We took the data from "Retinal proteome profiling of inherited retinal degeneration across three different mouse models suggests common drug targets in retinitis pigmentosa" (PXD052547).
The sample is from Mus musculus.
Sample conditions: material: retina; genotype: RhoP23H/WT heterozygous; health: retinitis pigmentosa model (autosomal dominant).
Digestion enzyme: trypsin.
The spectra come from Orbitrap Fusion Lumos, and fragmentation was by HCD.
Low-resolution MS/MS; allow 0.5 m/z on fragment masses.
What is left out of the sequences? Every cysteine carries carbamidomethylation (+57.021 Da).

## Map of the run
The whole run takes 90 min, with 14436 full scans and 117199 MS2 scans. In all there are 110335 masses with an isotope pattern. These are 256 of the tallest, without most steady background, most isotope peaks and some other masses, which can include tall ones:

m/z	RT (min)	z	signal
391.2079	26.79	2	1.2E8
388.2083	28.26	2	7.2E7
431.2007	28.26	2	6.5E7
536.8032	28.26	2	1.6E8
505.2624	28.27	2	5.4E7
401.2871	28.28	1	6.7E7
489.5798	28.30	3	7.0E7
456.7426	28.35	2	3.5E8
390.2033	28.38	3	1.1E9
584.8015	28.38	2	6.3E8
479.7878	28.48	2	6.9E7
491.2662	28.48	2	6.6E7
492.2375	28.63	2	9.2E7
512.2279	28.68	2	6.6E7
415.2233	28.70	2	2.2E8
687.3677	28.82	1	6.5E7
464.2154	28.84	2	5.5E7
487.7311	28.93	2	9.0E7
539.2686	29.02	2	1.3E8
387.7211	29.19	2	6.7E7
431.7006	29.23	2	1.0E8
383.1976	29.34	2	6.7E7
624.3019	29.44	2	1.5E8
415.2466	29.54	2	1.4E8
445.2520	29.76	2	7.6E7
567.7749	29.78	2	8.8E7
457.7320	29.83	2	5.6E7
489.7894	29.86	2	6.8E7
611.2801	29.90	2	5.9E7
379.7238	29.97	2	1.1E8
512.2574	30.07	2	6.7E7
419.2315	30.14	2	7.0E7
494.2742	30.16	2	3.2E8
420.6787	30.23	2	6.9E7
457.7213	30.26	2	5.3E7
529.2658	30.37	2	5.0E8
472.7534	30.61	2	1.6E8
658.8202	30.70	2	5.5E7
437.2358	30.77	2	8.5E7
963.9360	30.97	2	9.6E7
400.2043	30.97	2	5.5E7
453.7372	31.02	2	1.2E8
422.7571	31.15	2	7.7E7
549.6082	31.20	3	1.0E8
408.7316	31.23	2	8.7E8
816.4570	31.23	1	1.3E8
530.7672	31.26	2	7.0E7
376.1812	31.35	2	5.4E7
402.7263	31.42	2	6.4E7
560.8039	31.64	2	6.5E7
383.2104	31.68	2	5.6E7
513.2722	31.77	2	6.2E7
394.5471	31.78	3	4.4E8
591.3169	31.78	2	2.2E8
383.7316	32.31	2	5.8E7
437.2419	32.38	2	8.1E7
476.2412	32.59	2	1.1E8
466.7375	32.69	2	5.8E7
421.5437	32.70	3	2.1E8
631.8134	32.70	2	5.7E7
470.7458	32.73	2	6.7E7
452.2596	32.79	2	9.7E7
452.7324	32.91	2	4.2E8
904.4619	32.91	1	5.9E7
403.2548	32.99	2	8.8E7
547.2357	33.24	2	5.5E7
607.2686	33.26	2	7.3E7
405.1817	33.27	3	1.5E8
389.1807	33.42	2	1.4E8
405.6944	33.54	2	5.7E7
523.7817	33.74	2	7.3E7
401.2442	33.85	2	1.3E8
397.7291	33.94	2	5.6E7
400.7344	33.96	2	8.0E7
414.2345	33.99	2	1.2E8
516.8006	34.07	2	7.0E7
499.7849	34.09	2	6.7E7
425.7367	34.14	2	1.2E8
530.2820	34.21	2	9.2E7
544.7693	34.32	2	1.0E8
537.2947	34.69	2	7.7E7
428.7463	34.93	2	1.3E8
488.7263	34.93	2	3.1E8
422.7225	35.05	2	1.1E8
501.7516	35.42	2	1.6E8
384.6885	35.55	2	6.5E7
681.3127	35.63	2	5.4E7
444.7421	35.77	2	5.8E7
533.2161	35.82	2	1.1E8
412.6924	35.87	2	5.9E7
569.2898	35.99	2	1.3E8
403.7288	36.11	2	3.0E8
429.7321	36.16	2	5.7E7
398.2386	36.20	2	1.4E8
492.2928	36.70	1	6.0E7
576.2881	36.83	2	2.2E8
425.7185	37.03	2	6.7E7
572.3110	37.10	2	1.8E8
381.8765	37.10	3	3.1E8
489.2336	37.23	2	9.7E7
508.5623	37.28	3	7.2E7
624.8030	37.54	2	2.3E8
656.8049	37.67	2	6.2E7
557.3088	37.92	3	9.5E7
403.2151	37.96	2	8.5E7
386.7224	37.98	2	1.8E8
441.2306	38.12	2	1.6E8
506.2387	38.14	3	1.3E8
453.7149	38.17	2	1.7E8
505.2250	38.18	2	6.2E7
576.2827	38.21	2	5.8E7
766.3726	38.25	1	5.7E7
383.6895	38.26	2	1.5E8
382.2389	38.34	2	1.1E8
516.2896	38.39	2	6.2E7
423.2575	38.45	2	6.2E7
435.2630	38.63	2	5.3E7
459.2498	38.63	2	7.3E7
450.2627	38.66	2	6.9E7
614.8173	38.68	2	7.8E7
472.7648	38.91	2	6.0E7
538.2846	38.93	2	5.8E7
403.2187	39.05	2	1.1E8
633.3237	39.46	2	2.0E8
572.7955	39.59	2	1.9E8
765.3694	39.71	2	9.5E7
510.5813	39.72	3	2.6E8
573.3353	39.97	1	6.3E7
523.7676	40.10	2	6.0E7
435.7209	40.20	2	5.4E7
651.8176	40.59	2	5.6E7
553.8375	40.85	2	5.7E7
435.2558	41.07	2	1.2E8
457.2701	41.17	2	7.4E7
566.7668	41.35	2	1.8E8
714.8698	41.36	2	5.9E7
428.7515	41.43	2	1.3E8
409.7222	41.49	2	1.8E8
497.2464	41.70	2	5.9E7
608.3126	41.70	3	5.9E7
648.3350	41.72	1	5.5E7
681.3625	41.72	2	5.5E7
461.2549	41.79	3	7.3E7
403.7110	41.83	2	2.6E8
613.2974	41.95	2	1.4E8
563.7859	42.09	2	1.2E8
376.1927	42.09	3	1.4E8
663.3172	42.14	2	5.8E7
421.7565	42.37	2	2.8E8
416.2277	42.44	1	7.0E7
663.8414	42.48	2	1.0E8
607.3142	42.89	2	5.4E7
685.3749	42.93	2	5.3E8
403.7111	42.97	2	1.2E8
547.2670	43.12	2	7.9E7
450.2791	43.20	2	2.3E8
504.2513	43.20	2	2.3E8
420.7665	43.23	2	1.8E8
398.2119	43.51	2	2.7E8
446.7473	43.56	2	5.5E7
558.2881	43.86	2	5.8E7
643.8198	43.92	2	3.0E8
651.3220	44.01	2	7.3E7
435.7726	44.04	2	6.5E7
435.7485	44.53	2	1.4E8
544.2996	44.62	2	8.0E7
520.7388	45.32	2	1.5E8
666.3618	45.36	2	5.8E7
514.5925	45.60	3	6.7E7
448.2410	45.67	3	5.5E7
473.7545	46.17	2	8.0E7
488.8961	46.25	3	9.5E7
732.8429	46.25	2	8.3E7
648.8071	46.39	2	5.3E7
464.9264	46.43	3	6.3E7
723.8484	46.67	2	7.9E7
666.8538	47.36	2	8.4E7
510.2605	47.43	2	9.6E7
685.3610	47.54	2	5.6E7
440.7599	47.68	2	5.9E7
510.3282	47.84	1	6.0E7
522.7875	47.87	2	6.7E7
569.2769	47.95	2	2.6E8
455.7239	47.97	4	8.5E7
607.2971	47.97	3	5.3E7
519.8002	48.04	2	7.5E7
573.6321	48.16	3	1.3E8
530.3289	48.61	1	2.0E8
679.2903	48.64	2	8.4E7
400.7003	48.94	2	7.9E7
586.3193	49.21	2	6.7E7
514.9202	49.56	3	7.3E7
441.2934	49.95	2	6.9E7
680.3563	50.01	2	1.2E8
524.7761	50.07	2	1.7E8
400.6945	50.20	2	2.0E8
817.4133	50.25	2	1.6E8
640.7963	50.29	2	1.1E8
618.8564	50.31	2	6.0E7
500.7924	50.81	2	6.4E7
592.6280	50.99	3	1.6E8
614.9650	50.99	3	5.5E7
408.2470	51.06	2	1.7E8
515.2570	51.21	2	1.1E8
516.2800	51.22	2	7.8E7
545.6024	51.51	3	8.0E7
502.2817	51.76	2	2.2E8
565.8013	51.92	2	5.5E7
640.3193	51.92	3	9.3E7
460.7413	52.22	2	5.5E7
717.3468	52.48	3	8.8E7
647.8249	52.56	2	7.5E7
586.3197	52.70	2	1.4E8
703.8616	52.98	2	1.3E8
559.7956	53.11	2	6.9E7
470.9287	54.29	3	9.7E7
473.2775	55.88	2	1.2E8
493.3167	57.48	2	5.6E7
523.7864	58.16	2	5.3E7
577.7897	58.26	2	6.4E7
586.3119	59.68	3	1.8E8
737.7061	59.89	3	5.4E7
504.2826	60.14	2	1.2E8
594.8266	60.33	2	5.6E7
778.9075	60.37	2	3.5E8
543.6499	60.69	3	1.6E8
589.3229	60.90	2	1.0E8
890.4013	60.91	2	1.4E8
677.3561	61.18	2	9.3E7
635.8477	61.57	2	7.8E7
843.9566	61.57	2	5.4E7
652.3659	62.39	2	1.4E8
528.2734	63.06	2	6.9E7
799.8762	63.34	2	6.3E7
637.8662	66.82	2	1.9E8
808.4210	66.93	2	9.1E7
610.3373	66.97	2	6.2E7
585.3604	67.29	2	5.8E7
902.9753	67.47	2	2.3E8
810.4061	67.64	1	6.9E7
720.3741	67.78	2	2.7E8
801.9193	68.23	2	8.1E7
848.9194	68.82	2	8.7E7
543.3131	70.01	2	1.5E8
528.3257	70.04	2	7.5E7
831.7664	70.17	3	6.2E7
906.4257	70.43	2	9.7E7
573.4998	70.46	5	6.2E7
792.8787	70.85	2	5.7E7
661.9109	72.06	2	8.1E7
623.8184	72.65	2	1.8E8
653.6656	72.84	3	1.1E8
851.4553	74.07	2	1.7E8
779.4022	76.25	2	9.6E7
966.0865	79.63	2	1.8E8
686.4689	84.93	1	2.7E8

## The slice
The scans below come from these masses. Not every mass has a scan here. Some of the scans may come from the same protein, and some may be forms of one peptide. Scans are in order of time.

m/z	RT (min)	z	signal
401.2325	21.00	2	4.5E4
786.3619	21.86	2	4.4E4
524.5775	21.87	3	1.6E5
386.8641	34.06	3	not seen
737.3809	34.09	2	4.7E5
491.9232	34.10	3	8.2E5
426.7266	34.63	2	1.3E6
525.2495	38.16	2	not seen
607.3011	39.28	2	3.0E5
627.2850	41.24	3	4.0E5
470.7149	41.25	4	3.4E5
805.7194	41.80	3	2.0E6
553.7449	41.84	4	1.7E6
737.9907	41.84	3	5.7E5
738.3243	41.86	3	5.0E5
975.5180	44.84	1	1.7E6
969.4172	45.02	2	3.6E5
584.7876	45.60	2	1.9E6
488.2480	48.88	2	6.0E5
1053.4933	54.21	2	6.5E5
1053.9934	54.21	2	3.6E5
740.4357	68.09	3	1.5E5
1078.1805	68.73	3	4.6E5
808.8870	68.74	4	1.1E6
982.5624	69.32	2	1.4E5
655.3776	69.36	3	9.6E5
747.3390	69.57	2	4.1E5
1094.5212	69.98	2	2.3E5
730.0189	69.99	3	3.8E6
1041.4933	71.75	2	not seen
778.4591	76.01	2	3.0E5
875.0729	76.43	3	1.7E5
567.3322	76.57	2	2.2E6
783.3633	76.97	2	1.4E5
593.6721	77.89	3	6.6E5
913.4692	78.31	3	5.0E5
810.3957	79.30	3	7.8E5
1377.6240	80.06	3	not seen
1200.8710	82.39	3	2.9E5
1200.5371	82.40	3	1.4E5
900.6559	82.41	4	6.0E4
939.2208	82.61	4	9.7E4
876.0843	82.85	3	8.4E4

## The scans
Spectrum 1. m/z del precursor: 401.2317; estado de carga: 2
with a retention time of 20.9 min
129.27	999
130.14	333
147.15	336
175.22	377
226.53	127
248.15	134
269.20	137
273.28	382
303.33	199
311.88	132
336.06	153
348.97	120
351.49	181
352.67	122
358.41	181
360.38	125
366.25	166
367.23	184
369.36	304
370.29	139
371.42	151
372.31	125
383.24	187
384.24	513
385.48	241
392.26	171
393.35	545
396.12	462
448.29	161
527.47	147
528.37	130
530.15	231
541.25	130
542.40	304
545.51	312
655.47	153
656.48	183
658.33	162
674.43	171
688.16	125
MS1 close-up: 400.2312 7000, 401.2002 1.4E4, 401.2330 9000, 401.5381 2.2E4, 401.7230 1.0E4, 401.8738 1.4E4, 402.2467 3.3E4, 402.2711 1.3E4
Assignment: unknown

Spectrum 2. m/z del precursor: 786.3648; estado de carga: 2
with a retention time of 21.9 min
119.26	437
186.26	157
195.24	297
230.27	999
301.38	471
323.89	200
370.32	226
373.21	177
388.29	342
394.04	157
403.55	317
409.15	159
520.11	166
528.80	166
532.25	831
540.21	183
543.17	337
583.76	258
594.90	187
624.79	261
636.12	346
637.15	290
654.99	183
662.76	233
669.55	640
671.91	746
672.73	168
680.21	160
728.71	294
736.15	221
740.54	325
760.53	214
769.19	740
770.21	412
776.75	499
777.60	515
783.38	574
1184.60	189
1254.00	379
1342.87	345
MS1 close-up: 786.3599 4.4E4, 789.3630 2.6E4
Assignment: TQASQSTQAHENNR (0.99)
Marked peaks: {"403.55": "y3", "532.25": "y4", "669.55": "y5", "740.54": "y6", "528.80": "y9 2+", "1184.60": "y10", "1342.87": "y12", "671.91": "y12 2+", "736.15": "y13 2+", "230.27": "b2", "301.38": "b3", "388.29": "b4", "520.11": "y9-H2O 2+", "370.32": "b4-H2O", "777.60": "parent-H2O 2+"}

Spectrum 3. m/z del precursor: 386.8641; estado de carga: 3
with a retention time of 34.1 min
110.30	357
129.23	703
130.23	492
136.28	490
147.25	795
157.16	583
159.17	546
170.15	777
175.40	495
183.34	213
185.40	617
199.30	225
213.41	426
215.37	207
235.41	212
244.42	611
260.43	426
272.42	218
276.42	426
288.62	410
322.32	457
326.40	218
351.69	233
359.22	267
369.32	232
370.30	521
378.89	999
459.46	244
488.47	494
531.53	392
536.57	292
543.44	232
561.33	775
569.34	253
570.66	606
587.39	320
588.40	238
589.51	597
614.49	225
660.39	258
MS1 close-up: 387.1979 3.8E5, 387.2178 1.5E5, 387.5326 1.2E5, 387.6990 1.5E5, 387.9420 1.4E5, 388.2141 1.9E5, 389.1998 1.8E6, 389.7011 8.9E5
Assignment: SPHEGYEVLK (0.99)
Marked peaks: {"147.25": "y1", "260.43": "y2", "488.47": "y4", "326.40": "y5 2+", "536.57": "y9 2+", "322.32": "b3", "129.23": "y1-H2O", "157.16": "a2", "110.30": "immonium H", "136.28": "immonium Y"}

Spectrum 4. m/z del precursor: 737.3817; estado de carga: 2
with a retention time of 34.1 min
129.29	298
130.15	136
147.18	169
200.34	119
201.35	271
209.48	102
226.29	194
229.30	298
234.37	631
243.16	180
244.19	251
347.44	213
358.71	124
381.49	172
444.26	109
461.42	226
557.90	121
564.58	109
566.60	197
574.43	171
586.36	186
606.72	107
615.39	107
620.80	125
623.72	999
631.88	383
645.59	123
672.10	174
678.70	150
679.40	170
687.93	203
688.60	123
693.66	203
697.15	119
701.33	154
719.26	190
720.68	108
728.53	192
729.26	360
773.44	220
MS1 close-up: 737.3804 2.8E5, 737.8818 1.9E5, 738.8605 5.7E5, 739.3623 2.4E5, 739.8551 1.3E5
Assignment: VENKDDQALNLSK (0.99)
Marked peaks: {"147.18": "y1", "234.37": "y2", "347.44": "y3", "461.42": "y4", "574.43": "y5", "645.59": "y6", "773.44": "y7", "566.60": "y10 2+", "623.72": "y11 2+", "687.93": "y12 2+", "229.30": "b2", "586.36": "b5", "701.33": "b6", "201.35": "a2", "728.53": "parent-H2O 2+", "729.26": "parent-NH3 2+"}

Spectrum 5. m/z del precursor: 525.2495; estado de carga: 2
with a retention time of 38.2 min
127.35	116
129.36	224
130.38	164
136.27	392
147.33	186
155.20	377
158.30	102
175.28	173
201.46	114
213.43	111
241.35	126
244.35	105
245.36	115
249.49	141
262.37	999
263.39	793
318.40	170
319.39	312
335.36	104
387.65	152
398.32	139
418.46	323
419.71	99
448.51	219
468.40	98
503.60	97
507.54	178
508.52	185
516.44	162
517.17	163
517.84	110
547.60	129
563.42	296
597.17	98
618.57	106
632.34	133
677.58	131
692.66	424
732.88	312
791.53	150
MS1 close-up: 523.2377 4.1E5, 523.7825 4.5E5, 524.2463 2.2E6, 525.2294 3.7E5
Assignment: PGYNAEVGDK (0.99)
Marked peaks: {"147.33": "y1", "262.37": "y2", "319.39": "y3", "418.46": "y4", "547.60": "y5", "618.57": "y6", "448.51": "y8 2+", "155.20": "b2", "318.40": "b3", "632.34": "b6", "129.36": "y1-H2O", "244.35": "y2-H2O", "245.36": "y2-NH3", "127.35": "a2", "516.44": "parent-H2O 2+", "136.27": "immonium Y"}

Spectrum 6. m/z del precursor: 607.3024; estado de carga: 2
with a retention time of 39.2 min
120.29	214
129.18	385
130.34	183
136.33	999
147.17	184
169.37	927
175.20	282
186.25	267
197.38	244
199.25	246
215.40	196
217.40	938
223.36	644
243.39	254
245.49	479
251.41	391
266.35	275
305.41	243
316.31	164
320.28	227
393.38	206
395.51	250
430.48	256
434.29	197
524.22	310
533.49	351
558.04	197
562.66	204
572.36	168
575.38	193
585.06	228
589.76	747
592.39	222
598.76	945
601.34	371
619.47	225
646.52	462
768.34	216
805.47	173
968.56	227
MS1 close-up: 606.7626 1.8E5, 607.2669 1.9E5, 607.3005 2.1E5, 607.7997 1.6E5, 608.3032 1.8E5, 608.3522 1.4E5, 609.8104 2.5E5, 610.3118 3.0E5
Assignment: YSSTEIVEGTK (0.99)
Marked peaks: {"147.17": "y1", "305.41": "y3", "434.29": "y4", "533.49": "y5", "646.52": "y6", "251.41": "b2", "129.18": "y1-H2O", "320.28": "b3-H2O", "223.36": "a2", "598.76": "parent-H2O 2+"}

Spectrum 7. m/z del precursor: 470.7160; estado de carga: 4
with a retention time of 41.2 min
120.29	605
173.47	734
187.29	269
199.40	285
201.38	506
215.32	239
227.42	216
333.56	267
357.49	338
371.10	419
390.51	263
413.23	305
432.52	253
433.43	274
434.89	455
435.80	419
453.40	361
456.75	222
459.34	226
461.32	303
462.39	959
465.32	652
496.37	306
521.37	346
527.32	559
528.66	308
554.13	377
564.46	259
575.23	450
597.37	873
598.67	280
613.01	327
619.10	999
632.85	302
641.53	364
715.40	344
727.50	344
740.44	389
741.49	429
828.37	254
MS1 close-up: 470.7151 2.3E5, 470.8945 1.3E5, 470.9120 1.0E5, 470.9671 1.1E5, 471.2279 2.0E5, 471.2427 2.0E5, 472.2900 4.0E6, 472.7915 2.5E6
Assignment: DGEADHTLEDSITSHPR (0.90)
Marked peaks: {"496.37": "y4", "597.37": "y5", "456.75": "y8 2+", "521.37": "y9 2+", "465.32": "y12 3+", "527.32": "y14 3+", "187.29": "b4 2+"}

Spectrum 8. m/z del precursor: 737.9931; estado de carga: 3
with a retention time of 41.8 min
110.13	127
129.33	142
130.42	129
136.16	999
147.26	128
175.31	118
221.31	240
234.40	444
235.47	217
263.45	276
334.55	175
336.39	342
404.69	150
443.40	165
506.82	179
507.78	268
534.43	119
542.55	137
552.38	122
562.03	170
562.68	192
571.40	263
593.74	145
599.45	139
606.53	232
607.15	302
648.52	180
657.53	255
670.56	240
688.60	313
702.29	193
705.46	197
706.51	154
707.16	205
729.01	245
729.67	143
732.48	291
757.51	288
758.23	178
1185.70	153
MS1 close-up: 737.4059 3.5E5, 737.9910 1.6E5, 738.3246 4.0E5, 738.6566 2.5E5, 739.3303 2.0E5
Assignment: YGDSEFTVQSTTGHCVHMR (0.99)
Marked peaks: {"175.31": "y1", "443.40": "y3", "542.55": "y4", "702.29": "y5", "1185.70": "y10", "593.74": "y10 2+", "657.53": "y11 2+", "707.16": "y12 2+", "757.51": "y13 2+", "221.31": "b2", "336.39": "b3", "552.38": "b5", "648.52": "y11-H2O 2+", "534.43": "b5-H2O", "599.45": "b11-H2O 2+", "732.48": "parent-H2O 3+", "110.13": "immonium H", "136.16": "immonium Y"}

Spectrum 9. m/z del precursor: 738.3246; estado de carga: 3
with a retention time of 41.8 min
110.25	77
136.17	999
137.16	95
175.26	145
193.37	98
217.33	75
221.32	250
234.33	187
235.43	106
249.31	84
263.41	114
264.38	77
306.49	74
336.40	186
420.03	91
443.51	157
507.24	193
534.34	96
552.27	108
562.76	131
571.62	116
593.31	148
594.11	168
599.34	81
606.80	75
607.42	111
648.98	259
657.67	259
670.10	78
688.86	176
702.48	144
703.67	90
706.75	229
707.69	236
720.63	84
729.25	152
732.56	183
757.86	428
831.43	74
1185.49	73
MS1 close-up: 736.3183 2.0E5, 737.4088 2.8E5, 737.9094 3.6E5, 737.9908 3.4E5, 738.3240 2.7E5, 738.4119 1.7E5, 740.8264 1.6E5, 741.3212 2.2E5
Assignment: YGDSEFTVQSTTGHCVHMR isolated at M+1 (0.75); or YGDSEFTVQ[+0.9840]STTGHCVHMR (0.15)
Marked peaks for the first candidate: {"175.26": "y1", "306.49": "y2", "443.51": "y3", "702.48": "y5", "1185.49": "y10", "593.31": "y10 2+", "657.67": "y11 2+", "221.32": "b2", "336.40": "b3", "552.27": "b5", "534.34": "b5-H2O", "599.34": "b11-H2O 2+", "193.37": "a2", "110.25": "immonium H", "136.17": "immonium Y"}

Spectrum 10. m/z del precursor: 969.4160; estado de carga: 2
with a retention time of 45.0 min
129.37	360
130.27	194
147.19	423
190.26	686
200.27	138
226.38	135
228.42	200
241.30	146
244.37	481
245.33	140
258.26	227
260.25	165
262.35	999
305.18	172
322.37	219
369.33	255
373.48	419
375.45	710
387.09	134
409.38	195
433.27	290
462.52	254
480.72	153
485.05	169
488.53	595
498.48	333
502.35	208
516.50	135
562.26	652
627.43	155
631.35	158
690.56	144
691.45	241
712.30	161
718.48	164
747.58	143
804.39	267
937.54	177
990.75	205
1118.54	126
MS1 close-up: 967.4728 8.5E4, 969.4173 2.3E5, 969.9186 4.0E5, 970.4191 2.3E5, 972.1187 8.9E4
Assignment: [+42.0106]-M[+15.9949]DQEEEKGEGGSDLLDK (0.99)
Marked peaks: {"147.19": "y1", "262.35": "y2", "375.45": "y3", "488.53": "y4", "690.56": "y6", "747.58": "y7", "804.39": "y8", "990.75": "y10", "1118.54": "y11", "190.26": "b1", "305.18": "b2", "433.27": "b3", "562.26": "b4", "691.45": "b5", "129.37": "y1-H2O", "244.37": "y2-H2O"}

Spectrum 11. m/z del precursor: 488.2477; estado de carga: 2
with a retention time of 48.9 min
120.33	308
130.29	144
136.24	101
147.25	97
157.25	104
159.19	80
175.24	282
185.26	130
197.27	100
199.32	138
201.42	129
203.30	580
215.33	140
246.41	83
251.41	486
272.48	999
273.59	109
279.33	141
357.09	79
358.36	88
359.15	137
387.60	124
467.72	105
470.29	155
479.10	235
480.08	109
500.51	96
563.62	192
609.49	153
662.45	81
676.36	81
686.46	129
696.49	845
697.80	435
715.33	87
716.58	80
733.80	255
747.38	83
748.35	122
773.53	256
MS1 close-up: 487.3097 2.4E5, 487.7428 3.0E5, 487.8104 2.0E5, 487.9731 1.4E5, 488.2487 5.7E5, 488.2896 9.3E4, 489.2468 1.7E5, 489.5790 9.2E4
Assignment: TTSWLDPR (0.85); or TTSWIDPR (0.05)
Marked peaks for the first candidate: {"272.48": "y2", "500.51": "y4", "686.46": "y5", "773.53": "y6", "203.30": "b2", "157.25": "y1-H2O", "185.26": "b2-H2O", "175.24": "y1 or a2", "387.60": "y6 2+ or y3", "159.19": "immonium W"}

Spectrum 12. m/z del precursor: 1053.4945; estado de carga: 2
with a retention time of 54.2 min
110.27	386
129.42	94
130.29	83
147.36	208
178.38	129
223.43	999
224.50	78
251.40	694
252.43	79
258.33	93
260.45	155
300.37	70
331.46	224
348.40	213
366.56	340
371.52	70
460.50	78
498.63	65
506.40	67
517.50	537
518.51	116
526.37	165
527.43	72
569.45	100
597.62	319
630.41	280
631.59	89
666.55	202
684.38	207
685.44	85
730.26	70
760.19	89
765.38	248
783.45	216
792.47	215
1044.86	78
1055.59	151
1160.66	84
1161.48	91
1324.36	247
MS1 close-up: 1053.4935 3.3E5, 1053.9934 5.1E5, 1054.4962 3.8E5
Assignment: HIDCASVYGNETEIGEALK (0.99)
Marked peaks: {"147.36": "y1", "260.45": "y2", "331.46": "y3", "460.50": "y4", "517.50": "y5", "630.41": "y6", "1160.66": "y11", "251.40": "b2", "366.56": "b3", "526.37": "b4", "597.62": "b5", "684.38": "b6", "783.45": "b7", "348.40": "b3-H2O", "666.55": "b6-H2O", "223.43": "a2", "569.45": "a5", "1044.86": "parent-H2O 2+", "518.51": "y5 13C", "527.43": "b4 13C", "631.59": "y6 13C", "685.44": "b6 13C"}

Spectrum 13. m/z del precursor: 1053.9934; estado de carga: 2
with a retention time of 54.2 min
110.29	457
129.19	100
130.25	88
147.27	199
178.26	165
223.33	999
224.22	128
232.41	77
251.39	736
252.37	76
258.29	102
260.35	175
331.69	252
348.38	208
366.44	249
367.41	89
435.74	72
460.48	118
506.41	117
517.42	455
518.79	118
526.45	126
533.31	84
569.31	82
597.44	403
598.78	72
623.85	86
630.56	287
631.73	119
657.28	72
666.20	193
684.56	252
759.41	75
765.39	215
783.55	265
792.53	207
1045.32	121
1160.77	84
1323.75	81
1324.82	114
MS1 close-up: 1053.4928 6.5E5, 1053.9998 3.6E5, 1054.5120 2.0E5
Assignment: HIDCASVYGNETEIGEALK isolated at M+1 (0.90)
Marked peaks: {"147.27": "y1", "260.35": "y2", "460.48": "y4", "517.42": "y5", "630.56": "y6", "1160.77": "y11", "1323.75": "y12", "251.39": "b2", "366.44": "b3", "526.45": "b4", "597.44": "b5", "684.56": "b6", "783.55": "b7", "348.38": "b3-H2O", "765.39": "b7-H2O", "223.33": "a2", "367.41": "b3 13C", "631.73": "y6 13C"}

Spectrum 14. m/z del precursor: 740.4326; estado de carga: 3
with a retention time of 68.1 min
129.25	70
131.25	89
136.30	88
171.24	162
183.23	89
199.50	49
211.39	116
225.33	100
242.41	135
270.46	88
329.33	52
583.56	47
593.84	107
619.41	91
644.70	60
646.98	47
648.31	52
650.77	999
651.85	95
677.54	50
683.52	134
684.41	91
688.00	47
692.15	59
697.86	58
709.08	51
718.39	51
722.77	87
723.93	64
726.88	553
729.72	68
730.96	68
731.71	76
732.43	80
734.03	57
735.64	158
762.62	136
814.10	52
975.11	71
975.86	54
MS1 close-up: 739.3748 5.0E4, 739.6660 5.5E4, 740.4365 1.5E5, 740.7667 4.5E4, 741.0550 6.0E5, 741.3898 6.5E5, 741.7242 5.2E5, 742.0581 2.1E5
Assignment: unknown

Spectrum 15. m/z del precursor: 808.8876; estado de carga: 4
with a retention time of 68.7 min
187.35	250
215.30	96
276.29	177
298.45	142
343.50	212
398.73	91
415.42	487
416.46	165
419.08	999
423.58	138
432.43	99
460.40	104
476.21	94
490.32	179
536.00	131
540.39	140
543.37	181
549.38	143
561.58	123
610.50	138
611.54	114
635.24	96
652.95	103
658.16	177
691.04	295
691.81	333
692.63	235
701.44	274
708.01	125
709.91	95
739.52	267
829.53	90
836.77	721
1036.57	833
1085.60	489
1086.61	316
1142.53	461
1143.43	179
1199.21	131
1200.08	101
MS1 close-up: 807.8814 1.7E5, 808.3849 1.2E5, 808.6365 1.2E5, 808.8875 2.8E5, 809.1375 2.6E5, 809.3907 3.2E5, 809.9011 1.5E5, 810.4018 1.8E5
Assignment: DCFIVYQ[+0.9840]GHHGDVGAPMADVILPGAAYTEK (0.50); or DCFIVYQGHHGDVGAPMADVILPGAAYTEK isolated at M+1 (0.35)
Marked peaks for the first candidate: {"540.39": "y4", "739.52": "y7", "836.77": "y8", "419.08": "y8 2+", "561.58": "b9 2+", "829.53": "b15 2+", "1036.57": "b19 2+", "1142.53": "b21 2+", "1199.21": "b22 2+", "276.29": "y2 or b2"}

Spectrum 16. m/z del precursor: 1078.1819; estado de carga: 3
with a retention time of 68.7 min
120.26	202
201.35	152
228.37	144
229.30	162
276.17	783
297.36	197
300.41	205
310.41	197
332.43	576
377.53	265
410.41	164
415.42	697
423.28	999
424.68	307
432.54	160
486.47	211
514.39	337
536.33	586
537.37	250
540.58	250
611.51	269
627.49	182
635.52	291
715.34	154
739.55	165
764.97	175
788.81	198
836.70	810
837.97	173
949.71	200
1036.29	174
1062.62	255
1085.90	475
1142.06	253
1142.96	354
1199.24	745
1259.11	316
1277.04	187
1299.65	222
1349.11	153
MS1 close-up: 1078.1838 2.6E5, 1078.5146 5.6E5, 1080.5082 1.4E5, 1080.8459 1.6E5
Assignment: DCFIVYQGHHGDVGAPMADVILPGAAYTEK isolated at M+1 (0.65); or DCFIVYQ[+0.9840]GHHGDVGAPMADVILPGAAYTEK (0.10)
Marked peaks for the first candidate: {"377.53": "y3", "540.58": "y4", "611.51": "y5", "739.55": "y7", "836.70": "y8", "949.71": "y9", "1062.62": "y10", "1277.04": "y12", "788.81": "y15 2+", "1349.11": "y26 2+", "423.28": "b3", "536.33": "b4", "635.52": "b5", "715.34": "b12 2+", "764.97": "b13 2+", "1036.29": "b19 2+", "1085.90": "b20 2+", "1142.06": "b21 2+", "276.17": "b2 or y2", "120.26": "immonium F", "537.37": "b4 13C"}

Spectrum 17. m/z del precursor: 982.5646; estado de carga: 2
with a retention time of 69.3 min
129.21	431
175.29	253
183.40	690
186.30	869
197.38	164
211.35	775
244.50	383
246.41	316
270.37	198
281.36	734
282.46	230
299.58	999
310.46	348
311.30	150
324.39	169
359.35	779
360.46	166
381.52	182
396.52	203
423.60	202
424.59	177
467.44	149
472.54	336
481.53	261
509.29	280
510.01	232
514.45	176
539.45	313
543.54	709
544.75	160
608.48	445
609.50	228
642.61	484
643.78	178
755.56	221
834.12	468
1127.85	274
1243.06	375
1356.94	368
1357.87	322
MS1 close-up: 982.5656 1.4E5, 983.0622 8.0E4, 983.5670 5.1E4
Assignment: GKLPIVNDQDELVAIIAR (0.85); or GKLPIVNENDELVAIIAR (0.15)
Marked peaks for the first candidate: {"175.29": "y1", "246.41": "y2", "359.35": "y3", "472.54": "y4", "543.54": "y5", "642.61": "y6", "755.56": "y7", "1127.85": "y10", "1243.06": "y11", "1356.94": "y12", "186.30": "b2", "299.58": "b3", "396.52": "b4", "509.29": "b5", "608.48": "b6", "281.36": "b3-H2O", "481.53": "a5", "360.46": "y3 13C", "609.50": "b6 13C", "643.78": "y6 13C", "1357.87": "y12 13C"}

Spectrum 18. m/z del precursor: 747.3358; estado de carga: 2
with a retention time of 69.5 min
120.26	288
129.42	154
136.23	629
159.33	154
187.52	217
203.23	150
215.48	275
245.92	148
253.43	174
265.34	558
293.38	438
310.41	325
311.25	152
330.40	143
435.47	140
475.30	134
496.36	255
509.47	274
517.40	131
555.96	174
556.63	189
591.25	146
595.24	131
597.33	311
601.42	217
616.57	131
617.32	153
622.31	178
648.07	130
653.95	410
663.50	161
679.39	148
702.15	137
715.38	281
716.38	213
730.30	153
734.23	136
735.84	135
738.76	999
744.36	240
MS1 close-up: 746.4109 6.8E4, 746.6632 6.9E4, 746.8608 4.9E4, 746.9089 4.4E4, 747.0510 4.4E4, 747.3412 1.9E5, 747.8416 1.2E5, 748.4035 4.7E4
Assignment: YETDIGAFTWGPH (0.99)
Marked peaks: {"253.43": "y2", "310.41": "y3", "496.36": "y4", "597.33": "y5", "744.36": "y6", "601.42": "y11 2+", "293.38": "b2", "509.47": "b4", "622.31": "b5", "679.39": "b6", "265.34": "a2", "738.76": "parent-H2O 2+", "120.26": "immonium F", "159.33": "immonium W"}

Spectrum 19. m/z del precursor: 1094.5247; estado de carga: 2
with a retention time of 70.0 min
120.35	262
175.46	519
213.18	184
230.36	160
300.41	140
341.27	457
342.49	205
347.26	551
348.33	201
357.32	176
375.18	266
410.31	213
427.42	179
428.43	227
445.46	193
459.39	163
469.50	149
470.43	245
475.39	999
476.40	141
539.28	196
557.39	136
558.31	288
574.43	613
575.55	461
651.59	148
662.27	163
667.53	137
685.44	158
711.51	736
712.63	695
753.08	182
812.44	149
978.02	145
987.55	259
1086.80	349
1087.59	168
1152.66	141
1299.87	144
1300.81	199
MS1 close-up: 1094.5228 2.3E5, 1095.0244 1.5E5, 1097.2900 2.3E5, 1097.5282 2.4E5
Assignment: AGSPDQEGFFNLLTHVQGDR (0.99)
Marked peaks: {"347.26": "y3", "475.39": "y4", "574.43": "y5", "711.51": "y6", "812.44": "y7", "1152.66": "y10", "1299.87": "y11", "428.43": "b5", "685.44": "b7", "557.39": "y5-NH3", "410.31": "b5-H2O", "539.28": "b6-NH3", "667.53": "b7-H2O", "120.35": "immonium F", "476.40": "y4 13C"}

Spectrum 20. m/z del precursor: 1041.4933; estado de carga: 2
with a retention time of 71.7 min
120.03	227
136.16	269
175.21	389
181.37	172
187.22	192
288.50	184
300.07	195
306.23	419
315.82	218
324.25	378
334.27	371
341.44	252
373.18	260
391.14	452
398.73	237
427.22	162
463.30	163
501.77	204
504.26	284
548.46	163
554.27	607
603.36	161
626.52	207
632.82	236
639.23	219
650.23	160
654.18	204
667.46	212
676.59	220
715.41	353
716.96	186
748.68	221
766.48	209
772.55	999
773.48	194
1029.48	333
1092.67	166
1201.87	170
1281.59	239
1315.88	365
Assignment: YCDDIVNTAAWGGQLELR isolated at M+1 (0.99)
Marked peaks: {"175.21": "y1", "288.50": "y2", "715.41": "y6", "772.55": "y7", "1029.48": "y9", "1201.87": "y11", "1315.88": "y12", "324.25": "b2", "554.27": "b4", "667.46": "b5", "766.48": "b6", "306.23": "b2-H2O", "639.23": "a5", "1281.59": "a11", "773.48": "y7 13C"}

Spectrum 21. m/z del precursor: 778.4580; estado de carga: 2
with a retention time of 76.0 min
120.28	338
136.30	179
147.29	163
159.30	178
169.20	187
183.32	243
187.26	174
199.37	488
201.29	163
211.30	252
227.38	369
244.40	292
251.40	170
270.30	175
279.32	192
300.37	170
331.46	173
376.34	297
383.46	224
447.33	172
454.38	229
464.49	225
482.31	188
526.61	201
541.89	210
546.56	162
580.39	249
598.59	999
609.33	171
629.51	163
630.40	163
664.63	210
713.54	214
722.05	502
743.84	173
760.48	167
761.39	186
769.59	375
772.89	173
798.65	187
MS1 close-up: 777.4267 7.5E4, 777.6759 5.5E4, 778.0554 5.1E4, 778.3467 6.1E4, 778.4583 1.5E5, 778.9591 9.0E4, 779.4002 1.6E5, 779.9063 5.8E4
Assignment: LPATVFESLPLQIK (0.99)
Marked peaks: {"147.29": "y1", "598.59": "y5", "798.65": "y7", "722.05": "y13 2+", "211.30": "b2", "383.46": "b4", "482.31": "b5", "629.51": "b6", "183.32": "a2", "454.38": "a5", "464.49": "b5-H2O or y8 2+", "769.59": "parent-H2O 2+", "120.28": "immonium F"}

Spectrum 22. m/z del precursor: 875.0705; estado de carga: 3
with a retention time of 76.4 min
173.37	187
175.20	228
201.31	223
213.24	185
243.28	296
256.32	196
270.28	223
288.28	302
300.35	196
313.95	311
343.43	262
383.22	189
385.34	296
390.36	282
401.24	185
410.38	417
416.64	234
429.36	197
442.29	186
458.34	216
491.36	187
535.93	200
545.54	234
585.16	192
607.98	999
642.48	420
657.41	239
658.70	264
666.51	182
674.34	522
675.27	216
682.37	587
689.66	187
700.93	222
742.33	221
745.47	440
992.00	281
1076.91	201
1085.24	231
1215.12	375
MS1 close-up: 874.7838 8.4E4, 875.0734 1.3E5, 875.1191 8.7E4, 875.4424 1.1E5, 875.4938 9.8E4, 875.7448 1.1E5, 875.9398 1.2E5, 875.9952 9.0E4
Assignment: SLSMCNLIMEETPDSGLAEEIQR (0.99)
Marked peaks: {"175.20": "y1", "545.54": "y4", "674.34": "y5", "745.47": "y6", "458.34": "y8 2+", "607.98": "y11 2+", "658.70": "y12 2+", "201.31": "b2", "288.28": "b3", "657.41": "y5-NH3", "270.28": "b3-H2O", "401.24": "b4-H2O", "173.37": "a2", "675.27": "y5 13C"}

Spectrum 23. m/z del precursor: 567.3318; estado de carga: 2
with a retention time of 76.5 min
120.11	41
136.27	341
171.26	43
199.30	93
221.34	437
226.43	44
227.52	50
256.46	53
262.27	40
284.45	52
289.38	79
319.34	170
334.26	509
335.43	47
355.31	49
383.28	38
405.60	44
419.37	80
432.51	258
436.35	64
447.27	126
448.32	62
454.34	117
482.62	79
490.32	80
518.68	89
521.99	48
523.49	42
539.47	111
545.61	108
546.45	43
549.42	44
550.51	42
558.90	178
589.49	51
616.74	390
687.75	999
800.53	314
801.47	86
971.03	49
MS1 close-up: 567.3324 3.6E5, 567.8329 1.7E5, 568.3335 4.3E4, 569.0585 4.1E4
Assignment: YGLLAAILGDK (0.99)
Marked peaks: {"262.27": "y2", "319.34": "y3", "432.51": "y4", "545.61": "y5", "616.74": "y6", "687.75": "y7", "800.53": "y8", "221.34": "b2", "334.26": "b3", "447.27": "b4", "518.68": "b5", "589.49": "b6", "419.37": "a4", "546.45": "y5 13C", "801.47": "y8 13C"}

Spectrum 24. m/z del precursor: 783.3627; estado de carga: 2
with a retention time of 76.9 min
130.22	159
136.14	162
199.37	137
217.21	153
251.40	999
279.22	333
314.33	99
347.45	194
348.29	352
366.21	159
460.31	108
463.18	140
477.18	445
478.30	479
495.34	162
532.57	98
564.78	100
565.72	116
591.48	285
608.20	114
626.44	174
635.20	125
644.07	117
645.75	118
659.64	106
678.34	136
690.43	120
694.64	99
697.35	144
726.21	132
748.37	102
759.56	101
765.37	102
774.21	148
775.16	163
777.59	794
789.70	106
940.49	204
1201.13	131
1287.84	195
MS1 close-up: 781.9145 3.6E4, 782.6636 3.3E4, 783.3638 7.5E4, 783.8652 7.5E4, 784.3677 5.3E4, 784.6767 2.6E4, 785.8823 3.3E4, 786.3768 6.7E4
Assignment: DYSEMYSVIMTVK (0.99)
Marked peaks: {"347.45": "y3", "478.30": "y4", "591.48": "y5", "690.43": "y6", "777.59": "y7", "940.49": "y8", "1287.84": "y11", "726.21": "y12 2+", "279.22": "b2", "366.21": "b3", "495.34": "b4", "626.44": "b5", "130.22": "y1-NH3", "460.31": "y4-H2O", "759.56": "y7-H2O", "348.29": "b3-H2O", "477.18": "b4-H2O", "608.20": "b5-H2O", "251.40": "a2", "136.14": "immonium Y"}

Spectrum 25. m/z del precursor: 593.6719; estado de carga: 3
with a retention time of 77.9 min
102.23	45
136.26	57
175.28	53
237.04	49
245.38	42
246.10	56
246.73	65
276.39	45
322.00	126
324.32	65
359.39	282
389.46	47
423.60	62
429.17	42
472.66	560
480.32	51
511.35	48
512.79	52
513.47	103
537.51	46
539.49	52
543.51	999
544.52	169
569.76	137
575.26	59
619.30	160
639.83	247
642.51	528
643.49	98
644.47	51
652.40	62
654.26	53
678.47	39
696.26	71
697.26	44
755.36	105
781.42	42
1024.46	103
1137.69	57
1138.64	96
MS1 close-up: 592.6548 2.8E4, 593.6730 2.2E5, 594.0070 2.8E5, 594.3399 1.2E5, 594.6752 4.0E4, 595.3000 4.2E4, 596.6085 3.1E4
Relative to scan 17, this peptide measures about 185.12 Da lighter. Shared peaks include that scan's y1, y2, y3, y4, y5, y6 and y7. Shifted by that mass: scan 17's b5 to 324.32 (b3 here), b6 to 423.60 (b4 here).
Assignment: LPIVNDQDELVAIIAR (0.85); or LPIVNENDELVAIIAR (0.15)
Marked peaks for the first candidate: {"175.28": "y1", "246.10": "y2", "359.39": "y3", "472.66": "y4", "237.04": "y4 2+", "543.51": "y5", "642.51": "y6", "322.00": "y6 2+", "755.36": "y7", "324.32": "b3", "423.60": "b4", "537.51": "b5", "652.40": "b6", "1024.46": "b9", "512.79": "b9 2+", "1137.69": "b10", "569.76": "b10 2+", "619.30": "b11 2+", "544.52": "y5 13C", "643.49": "y6 13C"}

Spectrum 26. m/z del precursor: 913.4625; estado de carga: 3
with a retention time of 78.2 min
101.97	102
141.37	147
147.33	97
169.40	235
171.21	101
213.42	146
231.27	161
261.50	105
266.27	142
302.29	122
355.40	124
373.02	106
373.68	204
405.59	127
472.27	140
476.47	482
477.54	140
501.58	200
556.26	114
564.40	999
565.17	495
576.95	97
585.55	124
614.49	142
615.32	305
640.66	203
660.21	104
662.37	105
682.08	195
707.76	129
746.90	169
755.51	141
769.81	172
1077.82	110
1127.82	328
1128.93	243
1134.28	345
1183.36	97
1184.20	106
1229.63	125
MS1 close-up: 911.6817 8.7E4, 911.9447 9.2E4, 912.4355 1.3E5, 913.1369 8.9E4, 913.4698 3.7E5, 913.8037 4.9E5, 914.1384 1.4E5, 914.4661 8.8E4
Assignment: APPPLPPVYSMETETPTAEDIQLLK isolated at M+1 (0.25); or APPPLPPVYSMETETPTAEDIQ[+0.9840]LLK (0.10); or ETAAVIFLHGLGDTGHSWADALSTIR (0.05)
Marked peaks for the first candidate: {"147.33": "y1", "373.68": "y3", "501.58": "y4", "614.49": "y5", "1127.82": "y10", "564.40": "y10 2+", "615.32": "y11 2+", "169.40": "b2", "266.27": "b3", "476.47": "b5", "769.81": "b8", "640.66": "b12 2+", "755.51": "b14 2+", "1183.36": "b22 2+", "355.40": "y3-H2O", "682.08": "b13-H2O 2+", "141.37": "a2", "477.54": "b5 13C", "1128.93": "y10 13C"}

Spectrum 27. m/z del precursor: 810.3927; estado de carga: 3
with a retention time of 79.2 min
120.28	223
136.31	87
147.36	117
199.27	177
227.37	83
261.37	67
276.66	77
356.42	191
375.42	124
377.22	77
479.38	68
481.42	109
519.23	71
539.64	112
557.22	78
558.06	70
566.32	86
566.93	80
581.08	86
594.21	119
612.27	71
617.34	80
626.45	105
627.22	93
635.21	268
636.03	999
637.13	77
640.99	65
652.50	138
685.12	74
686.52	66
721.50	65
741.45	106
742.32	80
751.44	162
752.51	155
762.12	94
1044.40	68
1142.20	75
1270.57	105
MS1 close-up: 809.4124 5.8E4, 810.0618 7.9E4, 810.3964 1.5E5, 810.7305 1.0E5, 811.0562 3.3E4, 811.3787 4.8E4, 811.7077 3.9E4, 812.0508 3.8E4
Assignment: EDVHLFLFGTPEEYVNYVEK isolated at M+1 (0.20); or EDVHLFLFGTPEEYVN[+0.9840]YVEK (0.15)
Marked peaks for the first candidate: {"147.36": "y1", "375.42": "y3", "652.50": "y5", "751.44": "y6", "481.42": "b4", "594.21": "b5", "741.45": "b6", "626.45": "y10-H2O 2+", "120.28": "immonium F", "136.31": "immonium Y"}

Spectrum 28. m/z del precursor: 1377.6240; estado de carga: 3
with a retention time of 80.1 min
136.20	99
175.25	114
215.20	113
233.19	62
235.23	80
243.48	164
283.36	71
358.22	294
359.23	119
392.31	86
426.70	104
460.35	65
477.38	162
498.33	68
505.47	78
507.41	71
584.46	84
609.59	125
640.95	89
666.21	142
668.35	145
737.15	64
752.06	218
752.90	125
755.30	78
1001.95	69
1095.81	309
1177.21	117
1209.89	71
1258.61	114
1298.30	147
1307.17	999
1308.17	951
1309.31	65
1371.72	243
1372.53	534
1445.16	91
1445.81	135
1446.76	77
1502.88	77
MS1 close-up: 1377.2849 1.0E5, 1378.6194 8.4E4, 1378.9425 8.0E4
Assignment: LEDFYSASSELFEPYYGEGGVDGDGDITRPEN[+0.9840]INAFR (0.25); or LEDFYSASSELFEPYYGEGGVDGDGDITRPENIN[+0.9840]AFR (0.05)
Marked peaks for the first candidate: {"175.25": "y1", "507.41": "y4", "1095.81": "y21 2+", "1177.21": "y22 2+", "1258.61": "y23 2+", "1307.17": "y24 2+", "1445.16": "y26 2+", "1209.89": "y33 3+", "358.22": "b3", "505.47": "b4", "668.35": "b5", "755.30": "b6", "1298.30": "y24-H2O 2+", "215.20": "a2", "477.38": "a4", "136.20": "immonium Y"}

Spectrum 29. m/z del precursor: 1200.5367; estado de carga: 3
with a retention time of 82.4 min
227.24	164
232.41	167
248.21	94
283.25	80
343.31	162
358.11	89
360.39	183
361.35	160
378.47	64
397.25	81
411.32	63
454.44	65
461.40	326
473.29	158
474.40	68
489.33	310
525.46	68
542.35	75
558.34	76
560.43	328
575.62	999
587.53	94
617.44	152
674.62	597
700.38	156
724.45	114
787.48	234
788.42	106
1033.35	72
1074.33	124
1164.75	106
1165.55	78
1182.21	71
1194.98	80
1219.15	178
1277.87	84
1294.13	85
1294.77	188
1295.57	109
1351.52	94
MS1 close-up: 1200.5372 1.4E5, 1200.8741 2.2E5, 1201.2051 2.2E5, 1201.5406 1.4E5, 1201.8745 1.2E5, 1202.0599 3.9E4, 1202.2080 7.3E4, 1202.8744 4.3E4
Assignment: CSLQAGPGQNPESQGGPAPEMDNLMDMLVNTQGR (0.90)
Marked peaks: {"232.41": "y2", "360.39": "y3", "461.40": "y4", "575.62": "y5", "674.62": "y6", "787.48": "y7", "1164.75": "y10", "1277.87": "y11", "1294.13": "y24 2+", "1351.52": "y25 2+", "248.21": "b2", "489.33": "b4", "560.43": "b5", "617.44": "b6", "558.34": "y5-NH3", "542.35": "b5-H2O", "343.31": "b3-H2O or y3-NH3", "1194.98": "parent-H2O 3+", "788.42": "y7 13C", "1165.55": "y10 13C"}

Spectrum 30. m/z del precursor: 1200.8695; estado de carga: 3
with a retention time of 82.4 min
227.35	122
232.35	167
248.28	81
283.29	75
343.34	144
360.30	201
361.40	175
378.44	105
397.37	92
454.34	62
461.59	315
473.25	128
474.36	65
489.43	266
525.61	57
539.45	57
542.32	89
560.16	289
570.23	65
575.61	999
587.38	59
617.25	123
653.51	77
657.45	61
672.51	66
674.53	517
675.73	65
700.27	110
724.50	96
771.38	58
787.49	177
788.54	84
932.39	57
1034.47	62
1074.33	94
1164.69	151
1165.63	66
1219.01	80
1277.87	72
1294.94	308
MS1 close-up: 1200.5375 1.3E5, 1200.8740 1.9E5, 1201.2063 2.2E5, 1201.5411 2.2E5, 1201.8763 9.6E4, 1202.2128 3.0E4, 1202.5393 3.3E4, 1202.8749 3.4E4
Assignment: CSLQAGPGQNPESQGGPAPEMDNLMDMLVNTQGR isolated at M+1 (0.35); or CSLQAGPGQNPESQ[+0.9840]GGPAPEMDNLMDMLVNTQGR (0.20); or CSLQAGPGQN[+0.9840]PESQGGPAPEMDNLMDMLVNTQGR (0.10); or CSLQAGPGQ[+0.9840]NPESQGGPAPEMDNLMDMLVNTQGR (0.10)
Marked peaks for the first candidate: {"232.35": "y2", "360.30": "y3", "461.59": "y4", "575.61": "y5", "674.53": "y6", "787.49": "y7", "1164.69": "y10", "1277.87": "y11", "248.28": "b2", "489.43": "b4", "617.25": "b6", "771.38": "b8", "1219.01": "b24 2+", "657.45": "y6-NH3", "542.32": "b5-H2O", "343.34": "b3-H2O or y3-NH3", "788.54": "y7 13C", "1165.63": "y10 13C"}

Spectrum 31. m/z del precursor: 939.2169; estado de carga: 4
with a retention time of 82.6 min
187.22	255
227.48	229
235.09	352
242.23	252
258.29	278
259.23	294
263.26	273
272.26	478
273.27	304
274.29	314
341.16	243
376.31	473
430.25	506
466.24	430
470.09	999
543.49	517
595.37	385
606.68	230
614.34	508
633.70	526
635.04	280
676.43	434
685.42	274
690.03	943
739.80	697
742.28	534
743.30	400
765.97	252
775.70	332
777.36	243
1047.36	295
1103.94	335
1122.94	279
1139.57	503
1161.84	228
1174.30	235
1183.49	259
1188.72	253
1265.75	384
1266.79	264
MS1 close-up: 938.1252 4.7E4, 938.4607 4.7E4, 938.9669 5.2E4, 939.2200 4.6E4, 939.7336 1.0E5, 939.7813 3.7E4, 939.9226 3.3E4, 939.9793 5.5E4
Assignment: DFLVGPHISLADLVAITELM[+15.9949]HPVGGGCPVFEGHPR (0.90)
Marked peaks: {"272.26": "y2", "466.24": "y4", "595.37": "y5", "742.28": "y6", "470.09": "y8 2+", "1047.36": "y19 2+", "1103.94": "y20 2+", "1188.72": "y22 2+", "263.26": "b2", "376.31": "b3", "1265.75": "b12", "633.70": "b12 2+", "690.03": "b13 2+", "739.80": "b14 2+", "1161.84": "b33 3+", "765.97": "b15-H2O 2+", "235.09": "a2", "1266.79": "b12 13C"}

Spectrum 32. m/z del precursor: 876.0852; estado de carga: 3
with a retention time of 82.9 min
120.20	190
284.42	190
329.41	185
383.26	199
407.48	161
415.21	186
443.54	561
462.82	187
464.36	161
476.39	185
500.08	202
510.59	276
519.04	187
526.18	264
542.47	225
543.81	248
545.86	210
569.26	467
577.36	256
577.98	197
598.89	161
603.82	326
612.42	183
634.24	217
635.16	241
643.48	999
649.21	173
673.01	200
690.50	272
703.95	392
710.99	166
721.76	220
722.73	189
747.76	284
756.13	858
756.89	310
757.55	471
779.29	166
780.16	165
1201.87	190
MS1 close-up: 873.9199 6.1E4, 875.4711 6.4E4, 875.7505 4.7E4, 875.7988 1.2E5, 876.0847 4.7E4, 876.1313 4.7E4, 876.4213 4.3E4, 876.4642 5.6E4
Assignment: NVLSHCDQMVTMYQDILTELSK isolated at M+1 (0.50); or N[+0.9840]VLSHCDQMVTMYQDILTELSK (0.05)
Marked peaks for the first candidate: {"476.39": "y4", "577.36": "y5", "690.50": "y6", "721.76": "y12 2+", "643.48": "b11 2+", "634.24": "b11-H2O 2+"}

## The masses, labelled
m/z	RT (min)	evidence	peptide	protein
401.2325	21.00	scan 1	unassigned	-
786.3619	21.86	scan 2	TQASQSTQAHENNR	Coro7
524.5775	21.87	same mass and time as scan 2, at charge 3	TQASQSTQAHENNR	Coro7
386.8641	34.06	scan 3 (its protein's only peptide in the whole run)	SPHEGYEVLK	C1ql2 (rests on one peptide)
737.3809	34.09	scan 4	VENKDDQALNLSK	Trarg1
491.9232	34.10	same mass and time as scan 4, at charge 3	VENKDDQALNLSK	Trarg1
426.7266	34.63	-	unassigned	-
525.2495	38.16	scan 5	PGYNAEVGDK	Ndufa10
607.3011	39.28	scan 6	YSSTEIVEGTK	Inpp4b
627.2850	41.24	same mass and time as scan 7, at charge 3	DGEADHTLEDSITSHPR	Inpp4b
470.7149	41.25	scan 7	DGEADHTLEDSITSHPR	Inpp4b
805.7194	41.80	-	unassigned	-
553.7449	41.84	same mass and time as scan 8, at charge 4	YGDSEFTVQSTTGHCVHMR	Hnrnpf
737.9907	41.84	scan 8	YGDSEFTVQSTTGHCVHMR	Hnrnpf
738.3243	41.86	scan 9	YGDSEFTVQSTTGHCVHMR isolated at M+1 (uncertain)	Hnrnpf
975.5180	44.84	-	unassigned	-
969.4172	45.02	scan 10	[+42.0106]-M[+15.9949]DQEEEKGEGGSDLLDK	Pcp2
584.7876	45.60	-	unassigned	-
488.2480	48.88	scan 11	TTSWLDPR	Magi1 (or a close relative)
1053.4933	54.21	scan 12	HIDCASVYGNETEIGEALK	Akr1a1
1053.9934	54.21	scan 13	HIDCASVYGNETEIGEALK isolated at M+1	Akr1a1
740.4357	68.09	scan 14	unassigned	-
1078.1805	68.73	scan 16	DCFIVYQGHHGDVGAPMADVILPGAAYTEK isolated at M+1 (uncertain)	Ndufs1, if the peptide is right
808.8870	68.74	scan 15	DCFIVYQ[+0.9840]GHHGDVGAPMADVILPGAAYTEK (uncertain)	Ndufs1
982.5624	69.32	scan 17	GKLPIVNDQDELVAIIAR	Impdh1
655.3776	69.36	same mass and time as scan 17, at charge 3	GKLPIVNDQDELVAIIAR	Impdh1
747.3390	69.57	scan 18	YETDIGAFTWGPH	Amph
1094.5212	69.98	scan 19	AGSPDQEGFFNLLTHVQGDR	Pcp2
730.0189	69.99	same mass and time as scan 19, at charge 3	AGSPDQEGFFNLLTHVQGDR	Pcp2
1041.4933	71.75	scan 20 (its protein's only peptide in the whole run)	YCDDIVNTAAWGGQLELR isolated at M+1	Otud6b (rests on one peptide)
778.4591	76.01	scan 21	LPATVFESLPLQIK	Inpp4b
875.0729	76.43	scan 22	SLSMCNLIMEETPDSGLAEEIQR	Amph
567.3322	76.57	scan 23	YGLLAAILGDK	Ndufa10
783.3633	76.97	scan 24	DYSEMYSVIMTVK	Slc6a17
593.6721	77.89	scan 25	LPIVNDQDELVAIIAR	Impdh1
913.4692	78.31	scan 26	APPPLPPVYSMETETPTAEDIQLLK isolated at M+1 (only a guess)	Ppp2r5d, if the peptide is right
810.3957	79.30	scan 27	EDVHLFLFGTPEEYVNYVEK isolated at M+1 (only a guess)	Scgb1b2, if the peptide is right
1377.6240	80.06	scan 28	LEDFYSASSELFEPYYGEGGVDGDGDITRPEN[+0.9840]INAFR (only a guess)	Cmtr1, if the peptide is right
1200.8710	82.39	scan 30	CSLQAGPGQNPESQGGPAPEMDNLMDMLVNTQGR isolated at M+1 (only a guess)	Pcp2, if the peptide is right
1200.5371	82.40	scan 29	CSLQAGPGQNPESQGGPAPEMDNLMDMLVNTQGR	Pcp2
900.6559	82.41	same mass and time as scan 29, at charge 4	CSLQAGPGQNPESQGGPAPEMDNLMDMLVNTQGR	Pcp2
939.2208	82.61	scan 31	DFLVGPHISLADLVAITELM[+15.9949]HPVGGGCPVFEGHPR	Gstt1
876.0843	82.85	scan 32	NVLSHCDQMVTMYQDILTELSK isolated at M+1 (only a guess)	Inpp4b, if the peptide is right

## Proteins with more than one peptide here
- Scans 5 and 23: 2 peptides of NADH dehydrogenase [ubiquinone] 1 alpha subcomplex subunit 10, mitochondrial (Ndufa10, Q99LC3). These scans cover residues 38-48 and 341-350 of its 355 residues.
- Scans 6, 7 and 21: 3 peptides of Type II inositol 3,4-bisphosphate 4-phosphatase (Inpp4b, Q6P1Y8). These scans cover residues 78-88, 543-559 and 707-720 of its 924 residues. Scan 32 may belong here too.
- Scans 10, 19 and 29: 3 peptides of Purkinje cell protein 2 (L7) (Pcp2, A8IK50). These scans cover residues 1-37 and 43-76 of its 136 residues. Scan 30 may belong here too.
- Scans 17 and 25: 2 peptides of Inosine-5'-monophosphate dehydrogenase 1 (Impdh1, P50096). These scans cover residues 207-224 of its 514 residues.
- Scans 18 and 22: 2 peptides of Amphiphysin (Amph, A0A668KM31). These scans cover residues 400-435 of its 820 residues.